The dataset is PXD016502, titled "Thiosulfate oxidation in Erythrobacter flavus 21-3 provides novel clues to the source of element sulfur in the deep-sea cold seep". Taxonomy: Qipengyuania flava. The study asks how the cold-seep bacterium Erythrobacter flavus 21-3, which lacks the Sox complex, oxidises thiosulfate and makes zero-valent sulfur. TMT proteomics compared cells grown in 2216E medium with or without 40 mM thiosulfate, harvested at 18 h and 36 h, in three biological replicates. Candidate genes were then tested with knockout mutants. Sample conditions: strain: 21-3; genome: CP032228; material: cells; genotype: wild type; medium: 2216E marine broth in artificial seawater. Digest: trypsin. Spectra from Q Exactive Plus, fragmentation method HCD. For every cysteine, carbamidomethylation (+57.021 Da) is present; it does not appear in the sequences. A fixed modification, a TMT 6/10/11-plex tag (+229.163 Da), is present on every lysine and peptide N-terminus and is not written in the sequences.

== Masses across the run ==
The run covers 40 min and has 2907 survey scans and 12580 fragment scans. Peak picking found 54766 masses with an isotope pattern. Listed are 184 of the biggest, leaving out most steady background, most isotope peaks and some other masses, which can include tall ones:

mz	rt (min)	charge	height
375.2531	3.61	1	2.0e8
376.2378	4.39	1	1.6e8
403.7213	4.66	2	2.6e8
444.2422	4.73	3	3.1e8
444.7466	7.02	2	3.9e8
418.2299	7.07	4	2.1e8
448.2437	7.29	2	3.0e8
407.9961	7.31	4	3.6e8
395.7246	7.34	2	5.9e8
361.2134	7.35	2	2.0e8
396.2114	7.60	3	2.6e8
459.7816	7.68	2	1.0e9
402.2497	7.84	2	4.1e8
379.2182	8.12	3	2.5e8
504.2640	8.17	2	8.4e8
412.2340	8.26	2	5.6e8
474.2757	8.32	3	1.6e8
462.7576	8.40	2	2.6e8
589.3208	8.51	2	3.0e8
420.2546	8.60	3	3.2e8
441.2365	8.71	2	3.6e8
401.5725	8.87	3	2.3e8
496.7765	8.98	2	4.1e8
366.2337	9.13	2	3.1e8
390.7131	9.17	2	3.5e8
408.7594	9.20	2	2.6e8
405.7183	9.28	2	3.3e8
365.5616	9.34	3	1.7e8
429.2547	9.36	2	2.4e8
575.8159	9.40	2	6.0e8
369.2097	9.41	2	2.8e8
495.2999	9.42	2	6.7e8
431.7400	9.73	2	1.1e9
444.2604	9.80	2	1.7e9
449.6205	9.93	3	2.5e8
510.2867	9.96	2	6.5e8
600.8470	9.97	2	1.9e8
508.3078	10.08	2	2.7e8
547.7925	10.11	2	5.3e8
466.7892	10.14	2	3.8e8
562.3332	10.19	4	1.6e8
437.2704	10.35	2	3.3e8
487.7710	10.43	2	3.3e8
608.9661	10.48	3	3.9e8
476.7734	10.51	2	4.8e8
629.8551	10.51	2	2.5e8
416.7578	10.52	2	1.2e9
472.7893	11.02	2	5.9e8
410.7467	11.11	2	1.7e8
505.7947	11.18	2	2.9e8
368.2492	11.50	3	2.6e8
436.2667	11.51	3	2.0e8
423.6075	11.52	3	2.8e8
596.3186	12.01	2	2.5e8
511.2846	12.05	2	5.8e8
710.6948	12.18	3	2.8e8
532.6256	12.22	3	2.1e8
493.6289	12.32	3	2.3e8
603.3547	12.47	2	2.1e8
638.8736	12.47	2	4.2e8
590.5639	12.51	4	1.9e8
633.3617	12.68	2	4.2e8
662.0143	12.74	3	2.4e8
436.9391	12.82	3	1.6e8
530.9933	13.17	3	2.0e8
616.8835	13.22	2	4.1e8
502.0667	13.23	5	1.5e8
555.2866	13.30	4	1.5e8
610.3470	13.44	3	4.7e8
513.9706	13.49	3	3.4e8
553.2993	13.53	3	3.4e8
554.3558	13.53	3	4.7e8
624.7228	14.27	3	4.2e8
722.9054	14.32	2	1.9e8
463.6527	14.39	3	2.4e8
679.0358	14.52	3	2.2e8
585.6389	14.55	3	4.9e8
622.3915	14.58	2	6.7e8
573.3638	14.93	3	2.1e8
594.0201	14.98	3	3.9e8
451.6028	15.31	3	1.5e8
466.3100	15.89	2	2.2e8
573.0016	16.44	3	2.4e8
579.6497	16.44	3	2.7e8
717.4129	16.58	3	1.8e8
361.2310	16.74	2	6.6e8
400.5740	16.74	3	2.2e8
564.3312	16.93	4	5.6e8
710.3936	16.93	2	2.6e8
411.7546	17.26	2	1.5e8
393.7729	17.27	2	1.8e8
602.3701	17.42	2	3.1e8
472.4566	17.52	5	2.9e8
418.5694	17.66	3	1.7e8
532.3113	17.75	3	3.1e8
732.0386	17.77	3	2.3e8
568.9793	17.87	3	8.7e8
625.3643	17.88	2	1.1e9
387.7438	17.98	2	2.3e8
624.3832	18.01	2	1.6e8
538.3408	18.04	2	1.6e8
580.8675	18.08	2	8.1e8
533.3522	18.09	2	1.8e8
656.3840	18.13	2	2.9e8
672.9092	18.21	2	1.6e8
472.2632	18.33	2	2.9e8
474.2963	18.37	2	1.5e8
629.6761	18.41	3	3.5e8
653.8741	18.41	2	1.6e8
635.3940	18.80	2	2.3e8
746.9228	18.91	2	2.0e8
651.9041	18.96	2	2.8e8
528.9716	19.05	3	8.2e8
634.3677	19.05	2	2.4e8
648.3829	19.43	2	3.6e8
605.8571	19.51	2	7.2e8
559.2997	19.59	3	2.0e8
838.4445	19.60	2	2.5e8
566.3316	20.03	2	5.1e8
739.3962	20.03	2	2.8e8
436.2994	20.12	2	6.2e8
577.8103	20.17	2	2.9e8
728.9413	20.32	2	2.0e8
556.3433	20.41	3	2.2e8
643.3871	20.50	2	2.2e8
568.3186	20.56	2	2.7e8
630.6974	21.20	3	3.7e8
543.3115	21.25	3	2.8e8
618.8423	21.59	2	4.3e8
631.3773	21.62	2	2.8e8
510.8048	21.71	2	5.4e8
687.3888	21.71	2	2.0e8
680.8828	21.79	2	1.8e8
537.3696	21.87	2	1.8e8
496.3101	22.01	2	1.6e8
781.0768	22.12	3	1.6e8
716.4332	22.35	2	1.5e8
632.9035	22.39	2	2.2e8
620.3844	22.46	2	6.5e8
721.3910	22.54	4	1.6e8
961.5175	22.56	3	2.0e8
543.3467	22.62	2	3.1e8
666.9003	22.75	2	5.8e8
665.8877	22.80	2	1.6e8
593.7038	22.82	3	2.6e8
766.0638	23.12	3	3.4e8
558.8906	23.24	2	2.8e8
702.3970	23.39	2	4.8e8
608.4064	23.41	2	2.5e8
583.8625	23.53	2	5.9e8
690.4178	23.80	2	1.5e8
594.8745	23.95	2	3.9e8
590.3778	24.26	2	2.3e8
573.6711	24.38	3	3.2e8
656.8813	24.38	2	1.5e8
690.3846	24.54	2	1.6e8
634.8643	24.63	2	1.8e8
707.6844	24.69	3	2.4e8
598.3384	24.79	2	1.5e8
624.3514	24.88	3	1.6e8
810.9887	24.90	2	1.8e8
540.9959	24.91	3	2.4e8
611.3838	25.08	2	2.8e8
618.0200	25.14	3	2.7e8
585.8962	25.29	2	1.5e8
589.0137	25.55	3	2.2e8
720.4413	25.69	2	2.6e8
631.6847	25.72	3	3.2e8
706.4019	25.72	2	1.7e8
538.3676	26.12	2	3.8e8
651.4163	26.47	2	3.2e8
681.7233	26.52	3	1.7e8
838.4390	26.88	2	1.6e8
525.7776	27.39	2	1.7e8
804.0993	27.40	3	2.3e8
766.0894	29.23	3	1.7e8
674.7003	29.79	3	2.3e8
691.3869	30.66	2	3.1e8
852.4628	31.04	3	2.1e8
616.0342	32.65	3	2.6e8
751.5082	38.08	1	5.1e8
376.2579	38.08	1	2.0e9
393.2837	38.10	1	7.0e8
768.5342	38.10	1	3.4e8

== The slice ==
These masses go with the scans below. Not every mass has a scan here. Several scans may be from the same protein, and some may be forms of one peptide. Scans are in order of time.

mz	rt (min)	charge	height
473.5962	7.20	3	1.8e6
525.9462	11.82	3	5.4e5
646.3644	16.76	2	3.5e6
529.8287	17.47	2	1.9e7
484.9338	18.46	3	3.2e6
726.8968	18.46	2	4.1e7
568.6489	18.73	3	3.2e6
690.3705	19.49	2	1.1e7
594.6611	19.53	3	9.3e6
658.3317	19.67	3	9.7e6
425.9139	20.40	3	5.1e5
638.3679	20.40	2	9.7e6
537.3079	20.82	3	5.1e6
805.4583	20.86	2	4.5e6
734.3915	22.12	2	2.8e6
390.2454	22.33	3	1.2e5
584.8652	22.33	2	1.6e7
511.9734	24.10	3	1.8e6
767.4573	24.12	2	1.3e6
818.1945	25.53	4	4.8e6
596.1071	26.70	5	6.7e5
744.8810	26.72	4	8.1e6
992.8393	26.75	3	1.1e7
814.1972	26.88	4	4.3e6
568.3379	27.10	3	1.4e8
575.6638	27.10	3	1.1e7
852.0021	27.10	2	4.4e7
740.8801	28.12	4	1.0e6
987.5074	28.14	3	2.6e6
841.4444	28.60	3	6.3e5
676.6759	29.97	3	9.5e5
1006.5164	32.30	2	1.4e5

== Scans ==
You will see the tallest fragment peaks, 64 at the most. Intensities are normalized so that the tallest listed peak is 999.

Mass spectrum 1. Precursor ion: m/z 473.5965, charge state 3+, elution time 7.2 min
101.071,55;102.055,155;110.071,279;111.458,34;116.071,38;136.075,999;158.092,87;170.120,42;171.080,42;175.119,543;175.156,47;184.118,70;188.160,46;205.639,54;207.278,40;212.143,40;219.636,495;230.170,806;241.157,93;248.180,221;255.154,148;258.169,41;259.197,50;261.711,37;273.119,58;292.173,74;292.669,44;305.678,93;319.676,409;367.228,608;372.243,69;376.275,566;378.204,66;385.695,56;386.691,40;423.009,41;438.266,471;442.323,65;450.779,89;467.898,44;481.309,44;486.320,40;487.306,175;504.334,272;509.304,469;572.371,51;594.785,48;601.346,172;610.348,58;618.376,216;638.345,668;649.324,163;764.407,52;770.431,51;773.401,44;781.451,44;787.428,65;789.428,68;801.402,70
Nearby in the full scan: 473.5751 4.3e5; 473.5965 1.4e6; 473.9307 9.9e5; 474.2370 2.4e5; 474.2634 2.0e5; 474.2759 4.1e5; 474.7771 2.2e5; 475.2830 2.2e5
Assignments: y(1) +K at 376.275 | y(2) +Q at 504.334 | y(3) +N at 618.376 | b(1) +H at 367.228 | b(1)^2+ at 184.118 | b(2) +A at 438.266 | b(2)^2+ at 219.636 | b(3) +A at 509.304 | b(3)^2+ at 255.154 | b(4) +E at 638.345 | b(4)^2+ at 319.676 | b(5) +Y at 801.402 | y(2)-H2O at 486.320 | y(2)-NH3 at 487.306 | y(3)-NH3 at 601.346 | y(4)-NH3 at 764.407 | a(3) at 481.309 | a(4) at 610.348 | imm. Q at 101.071 | imm. E at 102.055 | imm. H at 110.071 | imm. Y at 136.075 | cleaved tag at 230.170
Possible peptides:
1. HAAEYNQK: almost certain
From: J domain-containing protein (EKJ_07400, A0A3T1CG49, Qipengyuania flava)

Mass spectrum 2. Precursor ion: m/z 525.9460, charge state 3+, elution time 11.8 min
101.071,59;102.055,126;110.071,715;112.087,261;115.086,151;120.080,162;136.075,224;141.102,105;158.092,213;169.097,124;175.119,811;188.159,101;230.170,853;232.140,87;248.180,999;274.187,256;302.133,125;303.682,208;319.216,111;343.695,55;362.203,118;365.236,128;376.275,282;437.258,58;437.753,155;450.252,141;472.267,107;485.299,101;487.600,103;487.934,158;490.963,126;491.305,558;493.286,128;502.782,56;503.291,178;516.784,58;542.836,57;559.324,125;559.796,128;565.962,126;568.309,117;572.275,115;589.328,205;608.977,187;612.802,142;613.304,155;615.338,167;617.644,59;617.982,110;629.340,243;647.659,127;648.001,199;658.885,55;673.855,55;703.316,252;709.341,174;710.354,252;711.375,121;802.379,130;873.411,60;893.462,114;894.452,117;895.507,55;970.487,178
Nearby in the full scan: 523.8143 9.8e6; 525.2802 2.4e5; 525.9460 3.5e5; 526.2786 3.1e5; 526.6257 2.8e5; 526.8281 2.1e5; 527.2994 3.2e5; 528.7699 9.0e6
Assignments: y(3) +PAD at 302.133 | y(5) +NR at 572.275 | y(6) +M at 703.316 | y(7) +V at 802.379 | y(8) +A at 873.411 | y(9) +P at 970.487 | b(2) +GY at 450.252 | b(3)^2+ +R at 303.682 | b(6)^2+ +PAV at 437.258 | b(7)^2+ +M at 502.782 | b(8)^2+ +N at 559.796 | b(3)-NH3 at 589.328 | b(4)-NH3^2+ at 343.695 | b(9)-NH3^2+ at 629.340 | imm. R-NH3 at 112.087 | imm. Y at 136.075 | cleaved tag at 230.170
Possible peptides:
1. GYRPAVMNRPAD: almost certain
From: DNA-directed RNA polymerase subunit alpha (rpoA, A0A222EUN2, Qipengyuania flava)

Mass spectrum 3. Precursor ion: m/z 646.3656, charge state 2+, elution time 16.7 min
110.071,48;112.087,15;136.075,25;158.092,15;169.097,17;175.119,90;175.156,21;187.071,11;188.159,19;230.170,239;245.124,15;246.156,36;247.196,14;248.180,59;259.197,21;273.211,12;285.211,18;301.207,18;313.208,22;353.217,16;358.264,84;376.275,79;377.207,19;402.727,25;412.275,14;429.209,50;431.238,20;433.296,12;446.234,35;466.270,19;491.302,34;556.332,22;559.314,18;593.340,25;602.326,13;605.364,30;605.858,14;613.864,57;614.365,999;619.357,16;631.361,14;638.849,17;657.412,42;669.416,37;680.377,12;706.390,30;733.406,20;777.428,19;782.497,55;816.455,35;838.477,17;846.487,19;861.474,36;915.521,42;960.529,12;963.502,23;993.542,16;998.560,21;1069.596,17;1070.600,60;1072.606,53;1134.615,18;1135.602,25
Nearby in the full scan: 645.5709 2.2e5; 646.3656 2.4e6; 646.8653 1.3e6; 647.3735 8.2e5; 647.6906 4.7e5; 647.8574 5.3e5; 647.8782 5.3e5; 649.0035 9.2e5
Assignments: y(1) +R at 175.119 | y(4) +PSS at 446.234 | y(5) +I at 559.314 | y(8) +GSI at 816.455 | y(9) +V at 915.521 | b(1) +M(+15.99) at 377.207 | b(5) at 733.406 | b(6) +I at 846.487 | y(1)-NH3 at 158.092 | y(2)-NH3 at 245.124 | y(4)-NH3 at 429.209 | b(2)-CH4SO at 412.275 | b(4)-H2O at 602.326 | b(6)-CH4SO at 782.497 | prec-CH4SO^2+ at 614.365 | imm. R-NH3 at 112.087 | cleaved tag at 230.170
Possible peptides:
1. M(+15.99)VGSIIPSSR: highly likely
From: Methyltransferase domain-containing protein (D0Y83_06270, A0A5P6NCK9, Qipengyuania flava)

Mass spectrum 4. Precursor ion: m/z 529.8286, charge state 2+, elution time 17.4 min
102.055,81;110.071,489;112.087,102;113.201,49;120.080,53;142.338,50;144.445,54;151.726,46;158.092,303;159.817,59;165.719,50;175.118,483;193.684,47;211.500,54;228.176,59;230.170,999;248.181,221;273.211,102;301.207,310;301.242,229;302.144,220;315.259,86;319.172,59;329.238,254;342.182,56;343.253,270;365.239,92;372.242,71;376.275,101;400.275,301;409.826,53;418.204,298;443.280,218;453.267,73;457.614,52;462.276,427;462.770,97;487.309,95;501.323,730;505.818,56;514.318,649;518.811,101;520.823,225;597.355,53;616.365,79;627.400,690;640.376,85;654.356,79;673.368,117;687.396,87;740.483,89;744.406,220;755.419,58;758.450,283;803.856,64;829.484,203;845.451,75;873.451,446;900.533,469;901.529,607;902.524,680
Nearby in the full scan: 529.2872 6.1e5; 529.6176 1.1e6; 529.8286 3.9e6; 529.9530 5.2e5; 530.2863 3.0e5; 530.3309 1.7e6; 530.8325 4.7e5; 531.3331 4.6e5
Assignments: y(1) +R at 175.118 | y(3) +GS at 319.172 | y(8) at 758.450 | b(1) +A at 301.207 | b(2) +A at 372.242 | b(3) +A at 443.280 | b(4) +A at 514.318 | b(5) +L at 627.400 | b(6) +L at 740.483 | y(1)-NH3 at 158.092 | y(3)-NH3 at 302.144 | a(1) at 273.211 | prec-H2O^2+ at 520.823 | imm. R-NH3 at 112.087 | cleaved tag at 230.170
Possible peptides:
1. AAAALLGSR: almost certain
From: FAD-binding oxidoreductase (D0Y83_12380, A0A5P6NDE2, Qipengyuania flava)

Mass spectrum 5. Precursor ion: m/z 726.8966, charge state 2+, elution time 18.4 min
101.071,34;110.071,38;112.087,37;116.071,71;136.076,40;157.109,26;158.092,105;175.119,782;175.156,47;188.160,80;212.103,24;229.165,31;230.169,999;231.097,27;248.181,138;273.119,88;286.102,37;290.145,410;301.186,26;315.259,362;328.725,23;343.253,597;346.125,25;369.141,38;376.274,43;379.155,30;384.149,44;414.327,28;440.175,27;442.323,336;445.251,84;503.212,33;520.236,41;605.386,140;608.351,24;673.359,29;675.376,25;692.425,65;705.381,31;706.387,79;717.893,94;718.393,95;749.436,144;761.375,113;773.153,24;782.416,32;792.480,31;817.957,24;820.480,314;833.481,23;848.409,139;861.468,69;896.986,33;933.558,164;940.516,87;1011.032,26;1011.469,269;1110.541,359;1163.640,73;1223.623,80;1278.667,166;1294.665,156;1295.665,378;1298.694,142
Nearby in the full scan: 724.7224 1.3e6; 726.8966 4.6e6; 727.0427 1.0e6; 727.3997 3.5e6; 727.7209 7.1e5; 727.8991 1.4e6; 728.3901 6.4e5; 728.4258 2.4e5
Assignments: y(1) +R at 175.119 | y(2) +D at 290.145 | y(4) +TE at 520.236 | y(7) +GAI at 761.375 | y(8) +S at 848.409 | y(9) +Y at 1011.469 | y(10) +V at 1110.541 | b(1) +I at 343.253 | b(2) +V at 442.323 | b(3) +Y at 605.386 | b(4) +S at 692.425 | b(5) +G at 749.436 | b(6) +A at 820.480 | b(7) +I at 933.558 | b(9) +TE at 1163.640 | b(10) +D at 1278.667 | y(1)-H2O at 157.109 | y(1)-NH3 at 158.092 | y(2)-NH3 at 273.119 | y(4)-NH3 at 503.212 | a(1) at 315.259 | a(2) at 414.327 | a(6) at 792.480 | prec-H2O^2+ at 717.893 | prec-NH3^2+ at 718.393 | internal-TE at 231.097 | internal-TED at 346.125 | imm. R-NH3 at 112.087 | imm. Y at 136.076 | cleaved tag at 230.169
Possible peptides:
1. IVYSGAITEDR: almost certain
From: Uncharacterized protein (D0Y83_14480, A0A5P6NGL1, Qipengyuania flava)

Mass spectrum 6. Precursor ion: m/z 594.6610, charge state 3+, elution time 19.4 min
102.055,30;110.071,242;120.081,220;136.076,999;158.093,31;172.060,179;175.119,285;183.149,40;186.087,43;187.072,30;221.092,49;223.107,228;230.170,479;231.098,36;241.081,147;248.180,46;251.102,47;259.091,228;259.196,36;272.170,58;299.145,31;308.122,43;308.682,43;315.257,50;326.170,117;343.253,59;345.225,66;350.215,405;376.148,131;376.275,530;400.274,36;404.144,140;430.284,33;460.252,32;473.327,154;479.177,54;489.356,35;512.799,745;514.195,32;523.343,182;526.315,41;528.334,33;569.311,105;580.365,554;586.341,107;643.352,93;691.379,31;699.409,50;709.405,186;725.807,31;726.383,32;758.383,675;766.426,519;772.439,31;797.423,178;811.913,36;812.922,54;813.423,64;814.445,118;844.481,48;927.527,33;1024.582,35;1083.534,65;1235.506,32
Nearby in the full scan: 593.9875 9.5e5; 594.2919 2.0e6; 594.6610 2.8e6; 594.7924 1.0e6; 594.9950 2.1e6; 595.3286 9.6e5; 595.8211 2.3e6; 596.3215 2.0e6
Assignments: y(1) +R at 175.119 | y(2) +P at 272.170 | y(5) +SAR at 586.341 | y(6) +I at 699.409 | y(6)^2+ at 350.215 | y(7) +D at 814.445 | y(8) +L at 927.527 | y(9) +P at 1024.582 | y(9)^2+ at 512.799 | b(1) +L at 343.253 | b(2) +G at 400.274 | b(3) +Q at 528.334 | b(4) +D at 643.352 | b(5) +D at 758.383 | b(8) +PLD at 1083.534 | y(1)-NH3 at 158.093 | y(5)-NH3 at 569.311 | y(7)-NH3 at 797.423 | a(1) at 315.257 | internal-DPL at 326.170 | cleaved tag at 230.170
Possible peptides:
1. LGQDDPLDISARPR: almost certain
From: tRNA N6-adenosine threonylcarbamoyltransferase (tsaD, A0A5P6NE25, Qipengyuania flava)

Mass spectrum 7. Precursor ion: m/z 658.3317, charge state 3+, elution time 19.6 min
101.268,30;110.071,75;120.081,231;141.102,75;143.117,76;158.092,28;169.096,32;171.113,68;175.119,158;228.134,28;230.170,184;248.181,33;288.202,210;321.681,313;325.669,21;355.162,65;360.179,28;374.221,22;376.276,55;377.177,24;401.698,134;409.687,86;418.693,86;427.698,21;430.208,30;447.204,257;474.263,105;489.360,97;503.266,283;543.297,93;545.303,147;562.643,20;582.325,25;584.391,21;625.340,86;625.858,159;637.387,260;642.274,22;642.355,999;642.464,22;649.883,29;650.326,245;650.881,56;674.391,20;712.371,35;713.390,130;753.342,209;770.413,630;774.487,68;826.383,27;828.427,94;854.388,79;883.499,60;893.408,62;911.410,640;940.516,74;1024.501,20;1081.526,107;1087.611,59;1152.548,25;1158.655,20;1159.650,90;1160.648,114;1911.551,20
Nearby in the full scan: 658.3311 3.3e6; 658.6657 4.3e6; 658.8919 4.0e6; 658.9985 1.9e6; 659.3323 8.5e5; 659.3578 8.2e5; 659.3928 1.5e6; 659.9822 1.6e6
Assignments: nothing assigned
Possible peptides: unknown

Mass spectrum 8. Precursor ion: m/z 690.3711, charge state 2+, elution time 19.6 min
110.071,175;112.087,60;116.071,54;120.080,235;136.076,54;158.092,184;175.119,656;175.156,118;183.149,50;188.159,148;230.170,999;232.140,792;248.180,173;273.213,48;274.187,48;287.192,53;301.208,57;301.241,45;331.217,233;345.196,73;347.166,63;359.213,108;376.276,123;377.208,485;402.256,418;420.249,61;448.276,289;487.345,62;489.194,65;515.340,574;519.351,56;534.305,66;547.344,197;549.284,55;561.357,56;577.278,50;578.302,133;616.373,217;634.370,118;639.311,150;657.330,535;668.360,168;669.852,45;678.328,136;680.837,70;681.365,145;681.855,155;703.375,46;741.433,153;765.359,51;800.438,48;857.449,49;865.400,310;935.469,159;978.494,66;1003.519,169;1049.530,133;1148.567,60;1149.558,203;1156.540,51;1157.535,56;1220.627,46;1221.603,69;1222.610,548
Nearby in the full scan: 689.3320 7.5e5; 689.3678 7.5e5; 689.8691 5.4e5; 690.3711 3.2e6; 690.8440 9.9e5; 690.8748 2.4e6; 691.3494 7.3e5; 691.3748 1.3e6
Assignments: y(1) +R at 175.119 | y(3) +TT at 377.208 | y(5) +FD at 639.311 | y(7) +PE at 865.400 | y(8) +L at 978.494 | y(9) +A at 1049.530 | b(1) +T at 331.217 | b(2) +A at 402.256 | b(3) +L at 515.340 | b(5) +PE at 741.433 | b(7) +FD at 1003.519 | y(1)-NH3 at 158.092 | a(3) at 487.345 | prec-H2O^2+ at 681.365 | prec-NH3^2+ at 681.855 | internal-PEFD at 489.194 | imm. R-NH3 at 112.087 | imm. F at 120.080 | cleaved tag at 230.170
Possible peptides:
1. TALPEFDTTR: almost certain
From: CHAT domain-containing protein (D0Y83_11015, A0A5P6NCM1, Qipengyuania flava)

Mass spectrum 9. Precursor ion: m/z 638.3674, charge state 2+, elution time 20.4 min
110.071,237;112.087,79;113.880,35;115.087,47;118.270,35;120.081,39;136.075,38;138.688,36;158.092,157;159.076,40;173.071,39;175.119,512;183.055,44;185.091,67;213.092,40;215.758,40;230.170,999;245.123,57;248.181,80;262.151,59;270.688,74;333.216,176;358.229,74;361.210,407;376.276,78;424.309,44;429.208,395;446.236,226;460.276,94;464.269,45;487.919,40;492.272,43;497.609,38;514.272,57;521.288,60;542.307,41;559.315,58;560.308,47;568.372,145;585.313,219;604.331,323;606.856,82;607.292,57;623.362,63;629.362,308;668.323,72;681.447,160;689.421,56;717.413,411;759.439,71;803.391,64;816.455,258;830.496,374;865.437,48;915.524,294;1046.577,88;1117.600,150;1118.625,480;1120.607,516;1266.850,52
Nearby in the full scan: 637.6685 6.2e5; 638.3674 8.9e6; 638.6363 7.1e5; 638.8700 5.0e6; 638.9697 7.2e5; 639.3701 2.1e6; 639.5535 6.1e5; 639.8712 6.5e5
Relative to scan 3, this peptide measures about 16.00 Da lighter. Recurring here: that scan's y(1), y(4), y(5), y(8) and y(9). Shifted by that mass: scan 3's b(1) to 361.210, b(5) to 717.413, b(6) to 830.496.
Assignments: y(1) +R at 175.119 | y(2) +S at 262.151 | y(4) +PS at 446.236 | y(5) +I at 559.315 | y(7) +SI at 759.439 | y(8) +G at 816.455 | y(9) +V at 915.524 | b(1) +M at 361.210 | b(2) +V at 460.276 | b(4) +GS at 604.331 | b(5) +I at 717.413 | b(6) +I at 830.496 | y(1)-NH3 at 158.092 | y(2)-NH3 at 245.123 | y(4)-NH3 at 429.208 | a(1) at 333.216 | a(5) at 689.421 | prec-H2O^2+ at 629.362 | internal-PS at 185.091 | imm. R-NH3 at 112.087 | cleaved tag at 230.170
Possible peptides:
1. MVGSIIPSSR: almost certain
From: Methyltransferase domain-containing protein (D0Y83_06270, A0A5P6NCK9, Qipengyuania flava)

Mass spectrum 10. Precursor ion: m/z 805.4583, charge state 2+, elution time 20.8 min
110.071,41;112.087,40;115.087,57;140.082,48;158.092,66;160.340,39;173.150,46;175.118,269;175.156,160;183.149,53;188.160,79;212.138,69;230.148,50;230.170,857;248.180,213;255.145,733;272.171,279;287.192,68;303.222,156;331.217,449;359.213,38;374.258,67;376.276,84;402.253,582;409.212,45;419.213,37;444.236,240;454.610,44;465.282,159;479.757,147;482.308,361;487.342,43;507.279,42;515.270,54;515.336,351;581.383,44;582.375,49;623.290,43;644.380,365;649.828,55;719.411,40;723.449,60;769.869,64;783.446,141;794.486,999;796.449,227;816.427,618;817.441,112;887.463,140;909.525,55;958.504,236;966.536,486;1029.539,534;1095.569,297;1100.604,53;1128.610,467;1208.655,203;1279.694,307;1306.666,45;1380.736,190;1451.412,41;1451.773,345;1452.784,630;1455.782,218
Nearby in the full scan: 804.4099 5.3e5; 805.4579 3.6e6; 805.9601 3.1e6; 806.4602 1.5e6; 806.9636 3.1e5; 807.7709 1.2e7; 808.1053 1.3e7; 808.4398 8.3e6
Assignments: y(1) +R at 175.118 | y(2) +P at 272.171 | y(4) +PL at 482.308 | y(5) +V at 581.383 | y(7) +AA at 723.449 | y(8) +A at 794.486 | y(9) +D at 909.525 | y(10) +G at 966.536 | y(11) +E at 1095.569 | y(12) +L at 1208.655 | y(13) +A at 1279.694 | b(1) +T at 331.217 | b(2) +A at 402.253 | b(3) +L at 515.336 | b(4) +E at 644.380 | b(6) +GD at 816.427 | b(7) +A at 887.463 | b(8) +A at 958.504 | b(9) +A at 1029.539 | b(10) +V at 1128.610 | y(1)-NH3 at 158.092 | y(2)-NH3 at 255.145 | y(4)-NH3 at 465.282 | a(1) at 303.222 | a(2) at 374.258 | a(3) at 487.342 | prec-H2O^2+ at 796.449 | imm. R-NH3 at 112.087 | cleaved tag at 230.170
Possible peptides:
1. TALEGDAAAVPLPR: almost certain
From: tRNA N6-adenosine threonylcarbamoyltransferase (tsaD, A0A5P6NE25, Qipengyuania flava)

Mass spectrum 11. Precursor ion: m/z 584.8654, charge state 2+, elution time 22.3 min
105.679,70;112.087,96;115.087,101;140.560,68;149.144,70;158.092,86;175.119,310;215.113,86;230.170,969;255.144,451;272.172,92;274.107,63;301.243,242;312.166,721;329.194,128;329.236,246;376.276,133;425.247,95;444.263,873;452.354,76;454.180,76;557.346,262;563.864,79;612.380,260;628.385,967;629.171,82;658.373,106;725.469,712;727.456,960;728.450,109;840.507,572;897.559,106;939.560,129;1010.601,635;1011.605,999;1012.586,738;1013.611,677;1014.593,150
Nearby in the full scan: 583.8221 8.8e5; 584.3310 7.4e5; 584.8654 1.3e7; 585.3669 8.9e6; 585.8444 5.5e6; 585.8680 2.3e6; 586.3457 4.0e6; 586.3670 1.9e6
Assignments: y(1) +R at 175.119 | y(2) +P at 272.172 | y(3) +G at 329.194 | y(6) +AVI at 612.380 | y(7) +L at 725.469 | y(8) +D at 840.507 | b(1) +V at 329.236 | b(2) +D at 444.263 | b(3) +L at 557.346 | b(4) +A at 628.385 | b(5) +V at 727.456 | b(7) +IG at 897.559 | y(1)-NH3 at 158.092 | y(2)-NH3 at 255.144 | y(3)-NH3 at 312.166 | y(4)-NH3 at 425.247 | a(1) at 301.243 | imm. R-NH3 at 112.087 | cleaved tag at 230.170
Possible peptides:
1. VDLAVIGPR: almost certain
From: Uroporphyrinogen III methyltransferase (EKJ_23310, A0A3T1CKF2, Qipengyuania flava)

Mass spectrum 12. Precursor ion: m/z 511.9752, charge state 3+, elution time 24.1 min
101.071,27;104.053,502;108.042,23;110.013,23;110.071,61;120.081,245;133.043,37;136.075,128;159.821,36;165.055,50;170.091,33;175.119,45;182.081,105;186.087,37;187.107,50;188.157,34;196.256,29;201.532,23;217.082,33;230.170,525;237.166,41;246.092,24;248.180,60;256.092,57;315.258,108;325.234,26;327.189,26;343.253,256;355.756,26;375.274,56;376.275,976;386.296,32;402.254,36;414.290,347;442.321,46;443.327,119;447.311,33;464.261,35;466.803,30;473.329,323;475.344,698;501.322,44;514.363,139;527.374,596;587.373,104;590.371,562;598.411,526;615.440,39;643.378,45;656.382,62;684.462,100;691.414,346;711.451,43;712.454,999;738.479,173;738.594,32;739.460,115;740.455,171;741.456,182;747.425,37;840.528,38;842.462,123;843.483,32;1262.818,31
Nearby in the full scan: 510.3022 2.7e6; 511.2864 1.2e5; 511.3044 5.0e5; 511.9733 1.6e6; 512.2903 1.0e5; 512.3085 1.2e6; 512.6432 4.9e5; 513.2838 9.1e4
Assignments: y(1) +K at 376.275 | y(2) +V at 475.344 | y(3) +D at 590.371 | y(4) +T at 691.414 | b(1) +I at 343.253 | b(2) +A at 414.290 | b(3) +L at 527.374 | b(4) +A at 598.411 | b(5) +N at 712.454 | a(1) at 315.258 | a(2) at 386.296 | a(5) at 684.462 | internal-AN at 186.087 | internal-TD at 217.082 | internal-NM at 246.092 | imm. M at 104.053 | cleaved tag at 230.170
Possible peptides:
1. IALANMTDVK: almost certain
From: tRNA N6-adenosine threonylcarbamoyltransferase (tsaD, A0A5P6NE25, Qipengyuania flava)

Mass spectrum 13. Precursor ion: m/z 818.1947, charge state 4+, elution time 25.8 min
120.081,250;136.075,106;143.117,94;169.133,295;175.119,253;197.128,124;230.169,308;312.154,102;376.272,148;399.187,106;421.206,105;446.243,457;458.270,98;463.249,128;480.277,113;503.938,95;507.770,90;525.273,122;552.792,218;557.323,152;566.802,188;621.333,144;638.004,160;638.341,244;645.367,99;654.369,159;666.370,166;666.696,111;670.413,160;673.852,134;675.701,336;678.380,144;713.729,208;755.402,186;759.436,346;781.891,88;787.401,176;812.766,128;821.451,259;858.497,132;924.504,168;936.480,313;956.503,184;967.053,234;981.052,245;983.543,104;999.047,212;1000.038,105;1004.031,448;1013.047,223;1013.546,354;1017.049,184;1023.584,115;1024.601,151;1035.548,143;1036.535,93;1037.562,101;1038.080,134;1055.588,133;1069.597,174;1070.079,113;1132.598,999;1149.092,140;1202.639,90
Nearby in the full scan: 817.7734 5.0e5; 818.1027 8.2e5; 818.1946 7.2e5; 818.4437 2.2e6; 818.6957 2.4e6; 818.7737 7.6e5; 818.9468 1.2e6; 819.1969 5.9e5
Assignments: y(1) +R at 175.119 | y(4) +SPV at 458.270 | y(5) +Y at 621.333 | y(7) +SL at 821.451 | y(8) +D at 936.480 | y(9) +V at 1035.548 | y(10) +P at 1132.598 | y(10)^2+ at 566.802 | b(10)^3+ at 463.249 | b(12)^2+ +AD at 787.401 | b(12)^3+ at 525.273 | b(16)^2+ at 956.503 | b(16)^3+ at 638.004 | b(17)^2+ +L at 1013.047 | b(17)^3+ at 675.701 | b(18)^2+ +I at 1069.597 | b(17)-H2O^2+ at 1004.031 | internal-PVD at 312.154 | internal-PVDS at 399.187 | imm. Y at 136.075 | cleaved tag at 230.169 | b(16)^3+ isotope at 638.341 | b(17)^2+ isotope at 1013.546
Possible peptides:
1. GYRPAVM(+15.99)NRPADAPIGLIPVDSLYSPVR: highly likely
From: DNA-directed RNA polymerase subunit alpha (rpoA, A0A222EUN2, Qipengyuania flava)

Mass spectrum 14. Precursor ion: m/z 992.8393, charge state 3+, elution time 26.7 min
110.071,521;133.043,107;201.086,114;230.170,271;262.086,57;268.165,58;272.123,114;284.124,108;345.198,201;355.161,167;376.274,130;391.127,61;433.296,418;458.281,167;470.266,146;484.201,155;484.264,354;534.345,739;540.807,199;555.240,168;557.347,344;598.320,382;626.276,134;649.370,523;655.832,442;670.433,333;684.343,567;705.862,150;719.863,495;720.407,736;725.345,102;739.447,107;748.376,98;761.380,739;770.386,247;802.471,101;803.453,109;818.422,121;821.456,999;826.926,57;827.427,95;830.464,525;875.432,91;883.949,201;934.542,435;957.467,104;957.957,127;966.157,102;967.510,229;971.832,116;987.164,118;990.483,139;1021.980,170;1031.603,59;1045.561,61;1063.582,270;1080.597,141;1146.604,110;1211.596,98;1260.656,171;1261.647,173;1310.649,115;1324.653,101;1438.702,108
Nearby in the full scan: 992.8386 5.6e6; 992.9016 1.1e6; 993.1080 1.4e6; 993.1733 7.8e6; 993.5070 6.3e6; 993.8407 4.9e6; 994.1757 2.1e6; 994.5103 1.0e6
Assignments: y(1) +K at 376.274 | y(2) +G at 433.296 | y(3) +T at 534.345 | y(4) +D at 649.370 | y(5) +A at 720.407 | y(6) +T at 821.456 | y(7) +L at 934.542 | y(8) +E at 1063.582 | y(10) +NM(+15.99) at 1324.653 | b(1) +D at 345.198 | b(2) +L at 458.281 | b(3) +V at 557.347 | b(4) +I at 670.433 | b(5) +C at 830.464 | b(6) +H at 967.510 | b(6)^2+ at 484.264 | b(7) +L at 1080.597 | b(7)^2+ at 540.807 | b(8)^2+ +D at 598.320 | b(9) +D at 1310.649 | b(9)^2+ at 655.832 | b(10)^2+ +G at 684.343 | b(11) +A at 1438.702 | b(11)^2+ at 719.863 | b(12)^2+ +T at 770.386 | b(13)^2+ +L at 826.926 | b(14)^2+ +N at 883.949 | b(15)^2+ +M(+15.99) at 957.467 | b(16)^2+ +E at 1021.980 | y(6)-H2O at 803.453 | y(8)-H2O at 1045.561 | y(10)-CH4SO at 1260.656 | b(12)-H2O^2+ at 761.380 | b(14)-NH3^2+ at 875.432 | a(5) at 802.471 | prec-NH3^3+ at 987.164 | internal-NM(+15.99) at 262.086 | internal-NM(+15.99)E at 391.127 | imm. H at 110.071 | imm. C(cam) at 133.043 | cleaved tag at 230.170 | b(13)^2+ isotope at 827.427
Possible peptides:
1. DLVICHLDDGATLNM(+15.99)ELTADTGK: almost certain
From: DNA-directed RNA polymerase subunit alpha (rpoA, A0A222EUN2, Qipengyuania flava)

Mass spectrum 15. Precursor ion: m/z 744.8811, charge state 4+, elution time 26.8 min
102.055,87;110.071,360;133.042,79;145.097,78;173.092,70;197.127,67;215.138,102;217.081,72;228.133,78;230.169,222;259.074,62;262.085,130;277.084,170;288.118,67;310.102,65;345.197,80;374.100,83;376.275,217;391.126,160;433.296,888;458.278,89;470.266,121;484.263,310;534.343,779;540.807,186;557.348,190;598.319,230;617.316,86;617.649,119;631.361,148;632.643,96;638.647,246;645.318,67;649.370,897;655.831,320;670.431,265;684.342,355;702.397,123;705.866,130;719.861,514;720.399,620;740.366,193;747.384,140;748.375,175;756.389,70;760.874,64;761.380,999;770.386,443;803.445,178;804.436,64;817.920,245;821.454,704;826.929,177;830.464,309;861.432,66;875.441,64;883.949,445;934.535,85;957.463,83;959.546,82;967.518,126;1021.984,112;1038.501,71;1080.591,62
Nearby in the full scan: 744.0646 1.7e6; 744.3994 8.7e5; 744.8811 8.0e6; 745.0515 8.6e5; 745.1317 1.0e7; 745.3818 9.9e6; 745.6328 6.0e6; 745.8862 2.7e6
Same neutral mass as scan 14, at another charge and at about the same time. Recurring here: scan 14's b(16)^2+, y(1), y(2), y(3), y(4), y(5), y(6) and y(7).
Assignments: y(1) +K at 376.275 | y(2) +G at 433.296 | y(3) +T at 534.343 | y(4) +D at 649.370 | y(5) +A at 720.399 | y(6) +T at 821.454 | y(7) +L at 934.535 | b(1) +D at 345.197 | b(2) +L at 458.278 | b(3) +V at 557.348 | b(4) +I at 670.431 | b(5) +C at 830.464 | b(6) +H at 967.518 | b(6)^2+ at 484.263 | b(7)^2+ +L at 540.807 | b(8)^2+ +D at 598.319 | b(9)^2+ +D at 655.831 | b(10)^2+ +G at 684.342 | b(11)^2+ +A at 719.861 | b(12)^2+ +T at 770.386 | b(13)^2+ +L at 826.929 | b(14)^2+ +N at 883.949 | b(15)^2+ +M(+15.99) at 957.463 | b(16)^2+ +E at 1021.984 | y(4)-H2O at 631.361 | y(5)-H2O at 702.397 | y(6)-H2O at 803.445 | b(12)-H2O^2+ at 761.380 | b(13)-H2O^2+ at 817.920 | b(14)-NH3^2+ at 875.441 | internal-AT-CO at 145.097 | internal-AT at 173.092 | internal-TL-H2O at 197.127 | internal-TL at 215.138 | internal-DT at 217.081 | internal-LN at 228.133 | internal-M(+15.99)E-H2O at 259.074 | internal-NM(+15.99) at 262.085 | internal-M(+15.99)E at 277.084 | internal-TAD at 288.118 | internal-NM(+15.99)E at 391.126 | imm. E at 102.055 | imm. H at 110.071 | imm. C(cam) at 133.042 | cleaved tag at 230.169
Possible peptides:
1. DLVICHLDDGATLNM(+15.99)ELTADTGK: almost certain
From: DNA-directed RNA polymerase subunit alpha (rpoA, A0A222EUN2, Qipengyuania flava)

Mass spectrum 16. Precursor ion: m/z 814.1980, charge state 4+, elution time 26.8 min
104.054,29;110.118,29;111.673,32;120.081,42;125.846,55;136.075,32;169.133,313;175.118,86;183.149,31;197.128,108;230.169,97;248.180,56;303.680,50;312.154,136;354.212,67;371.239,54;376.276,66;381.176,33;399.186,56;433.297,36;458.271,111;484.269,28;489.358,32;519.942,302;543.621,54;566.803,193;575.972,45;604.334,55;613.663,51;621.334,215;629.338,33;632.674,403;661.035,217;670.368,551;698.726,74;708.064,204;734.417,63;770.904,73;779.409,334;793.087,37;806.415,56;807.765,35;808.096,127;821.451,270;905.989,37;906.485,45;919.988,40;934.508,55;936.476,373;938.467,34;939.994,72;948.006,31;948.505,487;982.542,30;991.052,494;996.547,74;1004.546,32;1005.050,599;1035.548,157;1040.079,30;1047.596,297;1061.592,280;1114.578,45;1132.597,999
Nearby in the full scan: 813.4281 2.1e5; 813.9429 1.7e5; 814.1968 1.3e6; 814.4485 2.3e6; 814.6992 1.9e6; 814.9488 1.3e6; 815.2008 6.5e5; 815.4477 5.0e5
Relative to scan 13, this peptide measures about 15.99 Da lighter. Recurring here: scan 13's y(1), y(4), y(5), y(7), y(8), y(9), y(10) and y(10)^2+. Shifted by that mass, divided by the ion's charge: scan 13's b(12)^2+ to 779.409, b(12)^3+ to 519.942, b(16)^2+ to 948.505, b(16)^3+ to 632.674, b(17)^2+ to 1005.050.
Assignments: y(1) +R at 175.118 | y(3) +PV at 371.239 | y(4) +S at 458.271 | y(5) +Y at 621.334 | y(6) +L at 734.417 | y(7) +S at 821.451 | y(8) +D at 936.476 | y(9) +V at 1035.548 | y(10) +P at 1132.597 | y(10)^2+ at 566.803 | b(3)^2+ +GYR at 303.680 | b(7) at 1004.546 | b(12)^2+ at 779.409 | b(12)^3+ at 519.942 | b(13)^3+ +A at 543.621 | b(14)^3+ +P at 575.972 | b(15)^2+ +I at 919.988 | b(15)^3+ at 613.663 | b(16)^2+ +G at 948.505 | b(16)^3+ at 632.674 | b(17)^2+ +L at 1005.050 | b(17)^3+ at 670.368 | b(18)^2+ +I at 1061.592 | b(18)^3+ at 708.064 | y(3)-NH3 at 354.212 | y(10)-H2O at 1114.578 | b(9)-NH3^2+ at 629.338 | b(13)-NH3^2+ at 806.415 | b(16)-NH3^2+ at 939.994 | internal-PV-CO at 169.133 | internal-PV at 197.128 | internal-PVD at 312.154 | internal-PVDS at 399.186 | imm. M at 104.054 | imm. Y at 136.075 | cleaved tag at 230.169
Possible peptides:
1. GYRPAVMNRPADAPIGLIPVDSLYSPVR: almost certain
From: DNA-directed RNA polymerase subunit alpha (rpoA, A0A222EUN2, Qipengyuania flava)

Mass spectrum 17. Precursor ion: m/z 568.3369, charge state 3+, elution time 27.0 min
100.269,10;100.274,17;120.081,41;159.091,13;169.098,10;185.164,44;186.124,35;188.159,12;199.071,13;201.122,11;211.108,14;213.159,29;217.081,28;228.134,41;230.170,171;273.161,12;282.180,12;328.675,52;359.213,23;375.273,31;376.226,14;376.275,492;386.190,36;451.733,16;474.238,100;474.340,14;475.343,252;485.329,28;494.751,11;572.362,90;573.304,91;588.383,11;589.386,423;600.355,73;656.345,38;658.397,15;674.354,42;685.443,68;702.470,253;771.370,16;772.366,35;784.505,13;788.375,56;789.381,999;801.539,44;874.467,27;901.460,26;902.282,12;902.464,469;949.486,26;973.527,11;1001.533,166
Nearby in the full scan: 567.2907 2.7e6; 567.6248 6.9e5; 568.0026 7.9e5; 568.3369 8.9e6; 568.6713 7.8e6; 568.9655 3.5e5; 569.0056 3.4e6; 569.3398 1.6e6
Assignments: y(1) +K at 376.275 | y(2) +V at 475.343 | y(3) +N at 589.386 | y(4) +L at 702.470 | y(5) +V at 801.539 | b(1) +E at 359.213 | b(2) +D at 474.238 | b(3) +V at 573.304 | b(4) +T at 674.354 | b(5) +D at 789.381 | b(6) +I at 902.464 | b(7) +V at 1001.533 | y(3)-NH3 at 572.362 | y(4)-NH3 at 685.443 | y(5)-NH3 at 784.505 | b(4)-H2O at 656.345 | b(5)-H2O at 771.370 | a(6) at 874.467 | internal-IV-CO at 185.164 | internal-TD-H2O at 199.071 | internal-VT at 201.122 | internal-IV at 213.159 | internal-TD at 217.081 | internal-LN at 228.134 | cleaved tag at 230.170
Possible peptides:
1. EDVTDIVLNVK: almost certain
From: DNA-directed RNA polymerase subunit alpha (rpoA, A0A222EUN2, Qipengyuania flava)

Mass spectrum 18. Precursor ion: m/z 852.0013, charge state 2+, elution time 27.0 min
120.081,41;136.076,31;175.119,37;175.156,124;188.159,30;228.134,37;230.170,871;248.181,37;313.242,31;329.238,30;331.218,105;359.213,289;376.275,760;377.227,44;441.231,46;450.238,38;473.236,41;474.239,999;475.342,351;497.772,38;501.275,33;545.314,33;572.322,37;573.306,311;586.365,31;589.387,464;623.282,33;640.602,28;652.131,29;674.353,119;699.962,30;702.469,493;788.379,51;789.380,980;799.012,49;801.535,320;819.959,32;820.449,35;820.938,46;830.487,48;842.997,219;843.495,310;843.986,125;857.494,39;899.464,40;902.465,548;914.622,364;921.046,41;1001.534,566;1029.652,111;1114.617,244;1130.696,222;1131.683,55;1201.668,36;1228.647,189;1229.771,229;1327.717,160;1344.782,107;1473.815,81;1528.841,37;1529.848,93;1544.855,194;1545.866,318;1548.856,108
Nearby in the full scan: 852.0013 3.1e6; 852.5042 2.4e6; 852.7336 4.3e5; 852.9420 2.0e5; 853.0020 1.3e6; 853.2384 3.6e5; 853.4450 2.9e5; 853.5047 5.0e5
Same neutral mass as scan 17, in a different charge state and at about the same time. The peaks in common include that scan's b(5), b(6), b(7), y(1), y(2), y(3), y(4) and y(5).
Assignments: y(1) +K at 376.275 | y(2) +V at 475.342 | y(3) +N at 589.387 | y(4) +L at 702.469 | y(5) +V at 801.535 | y(6) +I at 914.622 | y(7) +D at 1029.652 | y(8) +T at 1130.696 | y(9) +V at 1229.771 | y(10) +D at 1344.782 | b(1) +E at 359.213 | b(2) +D at 474.239 | b(3) +V at 573.306 | b(4) +T at 674.353 | b(5) +D at 789.380 | b(6) +I at 902.465 | b(7) +V at 1001.534 | b(8) +L at 1114.617 | b(9) +N at 1228.647 | b(10) +V at 1327.717 | a(1) at 331.218 | a(3) at 545.314 | prec-H2O^2+ at 842.997 | prec-NH3^2+ at 843.495 | internal-LN at 228.134 | cleaved tag at 230.170
Possible peptides:
1. EDVTDIVLNVK: almost certain
From: DNA-directed RNA polymerase subunit alpha (rpoA, A0A222EUN2, Qipengyuania flava)

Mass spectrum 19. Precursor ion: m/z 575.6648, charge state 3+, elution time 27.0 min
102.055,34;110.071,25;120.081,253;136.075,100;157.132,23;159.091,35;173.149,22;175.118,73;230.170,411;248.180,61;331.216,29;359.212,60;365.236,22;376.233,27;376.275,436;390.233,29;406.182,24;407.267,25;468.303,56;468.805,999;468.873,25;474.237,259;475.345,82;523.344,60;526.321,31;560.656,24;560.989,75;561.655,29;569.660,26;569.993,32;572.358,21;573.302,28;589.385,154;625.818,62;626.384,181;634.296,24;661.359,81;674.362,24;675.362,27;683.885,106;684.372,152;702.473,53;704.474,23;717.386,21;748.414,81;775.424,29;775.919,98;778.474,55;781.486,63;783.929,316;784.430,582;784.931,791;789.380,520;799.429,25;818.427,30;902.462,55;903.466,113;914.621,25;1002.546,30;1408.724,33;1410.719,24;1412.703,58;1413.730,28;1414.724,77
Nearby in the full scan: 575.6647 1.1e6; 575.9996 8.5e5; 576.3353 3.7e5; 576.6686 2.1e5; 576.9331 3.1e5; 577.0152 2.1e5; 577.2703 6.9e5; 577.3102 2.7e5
Assignments: nothing assigned
Possible peptides: no reliable match

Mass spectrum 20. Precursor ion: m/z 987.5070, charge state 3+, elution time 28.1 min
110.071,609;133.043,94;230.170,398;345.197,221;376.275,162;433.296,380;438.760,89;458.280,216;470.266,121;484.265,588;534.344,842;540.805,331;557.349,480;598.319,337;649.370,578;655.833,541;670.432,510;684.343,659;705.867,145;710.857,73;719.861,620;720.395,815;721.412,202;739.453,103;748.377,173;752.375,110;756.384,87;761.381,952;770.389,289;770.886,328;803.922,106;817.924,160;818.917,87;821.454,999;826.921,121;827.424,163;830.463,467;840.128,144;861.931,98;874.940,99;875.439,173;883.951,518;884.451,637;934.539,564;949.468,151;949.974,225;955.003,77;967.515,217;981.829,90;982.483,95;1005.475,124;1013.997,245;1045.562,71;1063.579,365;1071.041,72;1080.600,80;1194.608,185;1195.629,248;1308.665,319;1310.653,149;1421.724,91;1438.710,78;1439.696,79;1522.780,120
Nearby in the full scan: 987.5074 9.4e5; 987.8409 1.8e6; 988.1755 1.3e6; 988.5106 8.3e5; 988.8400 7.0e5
Relative to scan 15, the neutral mass is about 16.00 Da lighter. The peaks in common include scan 15's b(13)^2+, b(14)^2+, y(1), y(2), y(3), y(4), y(6) and y(7). Shifted by that mass, divided by the ion's charge: that scan's b(15)^2+ to 949.468, b(16)^2+ to 1013.997.
Assignments: y(1) +K at 376.275 | y(2) +G at 433.296 | y(3) +T at 534.344 | y(4) +D at 649.370 | y(6) +TA at 821.454 | y(7) +L at 934.539 | y(8) +E at 1063.579 | y(10) +NM at 1308.665 | b(1) +D at 345.197 | b(2) +L at 458.280 | b(3) +V at 557.349 | b(4) +I at 670.432 | b(5) +C at 830.463 | b(6) +H at 967.515 | b(6)^2+ at 484.265 | b(7) +L at 1080.600 | b(7)^2+ at 540.805 | b(8) +D at 1195.629 | b(8)^2+ at 598.319 | b(9) +D at 1310.653 | b(9)^2+ at 655.833 | b(10)^2+ +G at 684.343 | b(11) +A at 1438.710 | b(11)^2+ at 719.861 | b(12)^2+ +T at 770.389 | b(13)^2+ +L at 826.921 | b(14)^2+ +N at 883.951 | b(15)^2+ +M at 949.468 | b(16)^2+ +E at 1013.997 | y(8)-H2O at 1045.562 | b(11)-H2O^2+ at 710.857 | b(12)-H2O^2+ at 761.381 | b(13)-H2O^2+ at 817.924 | b(14)-H2O^2+ at 874.940 | b(14)-NH3^2+ at 875.439 | b(16)-NH3^2+ at 1005.475 | prec-NH3^3+ at 981.829 | imm. H at 110.071 | imm. C(cam) at 133.043 | cleaved tag at 230.170 | b(12)^2+ isotope at 770.886 | b(13)^2+ isotope at 827.424 | b(14)^2+ isotope at 884.451 | b(15)^2+ isotope at 949.974
Possible peptides:
1. DLVICHLDDGATLNMELTADTGK: almost certain
From: DNA-directed RNA polymerase subunit alpha (rpoA, A0A222EUN2, Qipengyuania flava)

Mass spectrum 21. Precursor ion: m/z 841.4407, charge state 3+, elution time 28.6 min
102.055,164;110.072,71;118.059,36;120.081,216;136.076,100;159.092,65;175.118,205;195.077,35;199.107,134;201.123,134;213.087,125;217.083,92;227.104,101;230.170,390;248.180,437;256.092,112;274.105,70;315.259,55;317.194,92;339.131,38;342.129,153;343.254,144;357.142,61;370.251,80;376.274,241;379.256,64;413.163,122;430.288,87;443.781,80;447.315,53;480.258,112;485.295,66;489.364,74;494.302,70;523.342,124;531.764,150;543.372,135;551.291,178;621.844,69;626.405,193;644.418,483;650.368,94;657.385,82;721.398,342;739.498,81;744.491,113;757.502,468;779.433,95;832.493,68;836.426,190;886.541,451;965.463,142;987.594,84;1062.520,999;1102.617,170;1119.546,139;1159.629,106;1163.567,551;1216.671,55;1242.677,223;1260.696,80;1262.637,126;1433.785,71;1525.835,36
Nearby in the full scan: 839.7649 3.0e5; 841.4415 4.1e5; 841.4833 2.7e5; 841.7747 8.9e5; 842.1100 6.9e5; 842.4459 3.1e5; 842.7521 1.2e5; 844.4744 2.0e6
Assignments: y(1) +R at 175.118 | y(3) +AA at 317.194 | y(4) +Y at 480.258 | y(5) +A at 551.291 | y(6) +V at 650.368 | y(7) +A at 721.398 | y(8) +D at 836.426 | y(9) +E at 965.463 | y(10) +P at 1062.520 | y(10)^2+ at 531.764 | y(11) +T at 1163.567 | y(12) +V at 1262.637 | b(1) +L at 343.254 | b(2) +S at 430.288 | b(3) +L at 543.372 | b(4) +T at 644.418 | b(5) +I at 757.502 | b(6) +E at 886.541 | b(7) +T at 987.594 | b(8) +D at 1102.617 | b(9) +G at 1159.629 | b(10) +T at 1260.696 | b(4)-H2O at 626.405 | b(5)-H2O at 739.498 | b(10)-H2O at 1242.677 | a(1) at 315.259 | internal-TP at 199.107 | internal-SL at 201.123 | internal-TD at 217.083 | internal-PE at 227.104 | internal-TDG-H2O at 256.092 | internal-TDG at 274.105 | internal-PED at 342.129 | internal-PEDA at 413.163 | imm. E at 102.055 | imm. Y at 136.076 | cleaved tag at 230.170
Possible peptides:
1. LSLTIETDGTVTPEDAVAYAAR: almost certain
From: DNA-directed RNA polymerase subunit alpha (rpoA, A0A222EUN2, Qipengyuania flava)

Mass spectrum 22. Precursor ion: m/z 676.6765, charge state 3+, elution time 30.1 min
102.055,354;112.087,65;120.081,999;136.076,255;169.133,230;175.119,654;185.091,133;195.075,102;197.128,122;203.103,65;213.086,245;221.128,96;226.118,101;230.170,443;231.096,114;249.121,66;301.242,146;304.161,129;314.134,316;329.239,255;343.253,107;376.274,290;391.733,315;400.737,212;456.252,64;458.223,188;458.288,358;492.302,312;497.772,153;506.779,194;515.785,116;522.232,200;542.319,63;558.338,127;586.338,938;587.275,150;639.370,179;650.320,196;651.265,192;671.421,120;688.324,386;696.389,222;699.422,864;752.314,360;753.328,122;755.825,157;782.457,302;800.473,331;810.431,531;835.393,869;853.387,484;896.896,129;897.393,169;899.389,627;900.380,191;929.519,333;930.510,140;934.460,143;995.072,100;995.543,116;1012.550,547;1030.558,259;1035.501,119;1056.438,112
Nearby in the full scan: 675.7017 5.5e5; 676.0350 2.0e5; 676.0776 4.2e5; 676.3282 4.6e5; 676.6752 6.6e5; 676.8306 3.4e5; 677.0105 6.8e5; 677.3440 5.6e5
Assignments: y(1) +R at 175.119 | y(2) +E at 304.161 | y(4) +AM(+15.99) at 522.232 | y(6) +TE at 752.314 | y(7) +F at 899.389 | b(1) +L at 343.253 | b(3) +DQ at 586.338 | b(4) +L at 699.422 | b(5) +T at 800.473 | b(6) +E at 929.519 | b(7) +T at 1030.558 | y(5)-CH4SO at 587.275 | y(6)-CH4SO at 688.324 | y(7)-CH4SO at 835.393 | y(8)-CH4SO at 934.460 | y(9)-CH4SO at 1035.501 | b(5)-H2O at 782.457 | b(7)-H2O at 1012.550 | a(3) at 558.338 | internal-TE-CO at 203.103 | internal-TE-H2O at 213.086 | internal-FT-CO at 221.128 | internal-TE at 231.096 | internal-FT at 249.121 | internal-DQLT at 458.223 | imm. E at 102.055 | imm. R-NH3 at 112.087 | imm. F at 120.081 | cleaved tag at 230.170
Possible peptides:
1. LDQLTETVFTEAM(+15.99)ER: almost certain
From: FAD-binding oxidoreductase (D0Y83_12380, A0A5P6NDE2, Qipengyuania flava)

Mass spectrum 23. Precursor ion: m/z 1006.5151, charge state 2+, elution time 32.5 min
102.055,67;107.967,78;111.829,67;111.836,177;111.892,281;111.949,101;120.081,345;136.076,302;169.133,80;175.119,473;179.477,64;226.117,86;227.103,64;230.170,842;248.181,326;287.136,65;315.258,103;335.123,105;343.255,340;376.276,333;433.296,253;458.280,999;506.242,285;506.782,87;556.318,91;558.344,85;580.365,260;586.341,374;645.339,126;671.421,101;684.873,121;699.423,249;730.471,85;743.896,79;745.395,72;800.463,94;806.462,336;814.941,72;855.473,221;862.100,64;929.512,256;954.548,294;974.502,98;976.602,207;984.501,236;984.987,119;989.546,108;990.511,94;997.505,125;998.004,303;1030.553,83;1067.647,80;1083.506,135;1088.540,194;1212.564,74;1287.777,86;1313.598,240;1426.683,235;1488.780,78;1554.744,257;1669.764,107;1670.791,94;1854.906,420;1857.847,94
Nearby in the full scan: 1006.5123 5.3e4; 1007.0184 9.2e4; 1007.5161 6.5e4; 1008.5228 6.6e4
Compared with scan 22, this peptide measures about 15.99 Da lighter. Recurring here: scan 22's b(1), b(3), b(4), b(5), b(6), b(7) and y(1). Moved by the same mass: that scan's y(4) to 506.242.
Assignments: y(1) +R at 175.119 | y(4) +AME at 506.242 | y(9) at 1083.506 | y(10) +E at 1212.564 | y(11) +T at 1313.598 | y(12) +L at 1426.683 | y(13) +Q at 1554.744 | y(14) +D at 1669.764 | b(1) +L at 343.255 | b(2) +D at 458.280 | b(3) +Q at 586.341 | b(4) +L at 699.423 | b(5) +T at 800.463 | b(6) +E at 929.512 | b(7) +T at 1030.553 | y(2)-NH3 at 287.136 | b(11)-H2O at 1488.780 | a(1) at 315.258 | a(3) at 558.344 | prec-H2O^2+ at 997.505 | prec-NH3^2+ at 998.004 | imm. E at 102.055 | imm. F at 120.081 | cleaved tag at 230.170
Possible peptides:
1. LDQLTETVFTEAMER: almost certain
From: FAD-binding oxidoreductase (D0Y83_12380, A0A5P6NDE2, Qipengyuania flava)

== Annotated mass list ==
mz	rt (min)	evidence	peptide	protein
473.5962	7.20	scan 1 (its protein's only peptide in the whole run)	HAAEYNQK	J domain-containing protein (A0A3T1CG49) (rests on one peptide)
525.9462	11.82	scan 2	GYRPAVMNRPAD	rpoA
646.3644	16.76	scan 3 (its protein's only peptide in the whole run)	M(+15.99)VGSIIPSSR	Methyltransferase domain-containing protein (A0A5P6NCK9) (rests on one peptide)
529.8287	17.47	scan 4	AAAALLGSR	FAD-binding oxidoreductase (A0A5P6NDE2)
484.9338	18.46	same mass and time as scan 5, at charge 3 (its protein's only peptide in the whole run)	IVYSGAITEDR	Uncharacterized protein (A0A5P6NGL1) (rests on one peptide)
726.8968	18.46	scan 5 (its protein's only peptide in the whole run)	IVYSGAITEDR	Uncharacterized protein (A0A5P6NGL1) (rests on one peptide)
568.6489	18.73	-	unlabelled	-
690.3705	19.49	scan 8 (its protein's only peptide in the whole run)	TALPEFDTTR	CHAT domain-containing protein (A0A5P6NCM1) (rests on one peptide)
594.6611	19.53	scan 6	LGQDDPLDISARPR	tsaD
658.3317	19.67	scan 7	unlabelled	-
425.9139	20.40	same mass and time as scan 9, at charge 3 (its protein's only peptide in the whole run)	MVGSIIPSSR	Methyltransferase domain-containing protein (A0A5P6NCK9) (rests on one peptide)
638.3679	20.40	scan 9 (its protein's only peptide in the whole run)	MVGSIIPSSR	Methyltransferase domain-containing protein (A0A5P6NCK9) (rests on one peptide)
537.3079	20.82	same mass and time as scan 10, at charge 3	TALEGDAAAVPLPR	tsaD
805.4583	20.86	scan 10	TALEGDAAAVPLPR	tsaD
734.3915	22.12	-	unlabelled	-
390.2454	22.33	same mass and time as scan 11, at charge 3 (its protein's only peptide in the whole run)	VDLAVIGPR	Uroporphyrinogen III methyltransferase (A0A3T1CKF2) (rests on one peptide)
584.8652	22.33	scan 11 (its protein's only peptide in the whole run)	VDLAVIGPR	Uroporphyrinogen III methyltransferase (A0A3T1CKF2) (rests on one peptide)
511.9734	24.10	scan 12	IALANMTDVK	tsaD
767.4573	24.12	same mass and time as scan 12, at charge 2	IALANMTDVK	tsaD
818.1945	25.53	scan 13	GYRPAVM(+15.99)NRPADAPIGLIPVDSLYSPVR	rpoA
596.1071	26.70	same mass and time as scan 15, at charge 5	DLVICHLDDGATLNM(+15.99)ELTADTGK	rpoA
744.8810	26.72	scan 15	DLVICHLDDGATLNM(+15.99)ELTADTGK	rpoA
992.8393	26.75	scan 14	DLVICHLDDGATLNM(+15.99)ELTADTGK	rpoA
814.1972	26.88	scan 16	GYRPAVMNRPADAPIGLIPVDSLYSPVR	rpoA
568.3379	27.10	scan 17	EDVTDIVLNVK	rpoA
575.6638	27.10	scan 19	unlabelled	-
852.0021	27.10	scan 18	EDVTDIVLNVK	rpoA
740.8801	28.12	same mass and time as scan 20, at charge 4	DLVICHLDDGATLNMELTADTGK	rpoA
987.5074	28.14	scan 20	DLVICHLDDGATLNMELTADTGK	rpoA
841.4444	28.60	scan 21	LSLTIETDGTVTPEDAVAYAAR	rpoA
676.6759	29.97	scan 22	LDQLTETVFTEAM(+15.99)ER	FAD-binding oxidoreductase (A0A5P6NDE2)
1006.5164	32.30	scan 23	LDQLTETVFTEAMER	FAD-binding oxidoreductase (A0A5P6NDE2)

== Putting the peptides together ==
- Scans 2, 13, 14, 15, 16, 17, 18, 20 and 21: 5 peptides of DNA-directed RNA polymerase subunit alpha (rpoA, A0A222EUN2, Qipengyuania flava). These scans cover residues 81-91, 132-182 and 202-223 of its 351 residues.
- Scans 4, 22 and 23: 2 peptides of FAD-binding oxidoreductase (D0Y83_12380, A0A5P6NDE2, Qipengyuania flava). These scans cover residues 10-18 and 298-312 of its 482 residues.
- Scans 6, 10 and 12: 3 peptides of tRNA N6-adenosine threonylcarbamoyltransferase (tsaD, A0A5P6NE25, Qipengyuania flava). These scans cover residues 187-200, 251-260 and 312-325 of its 342 residues.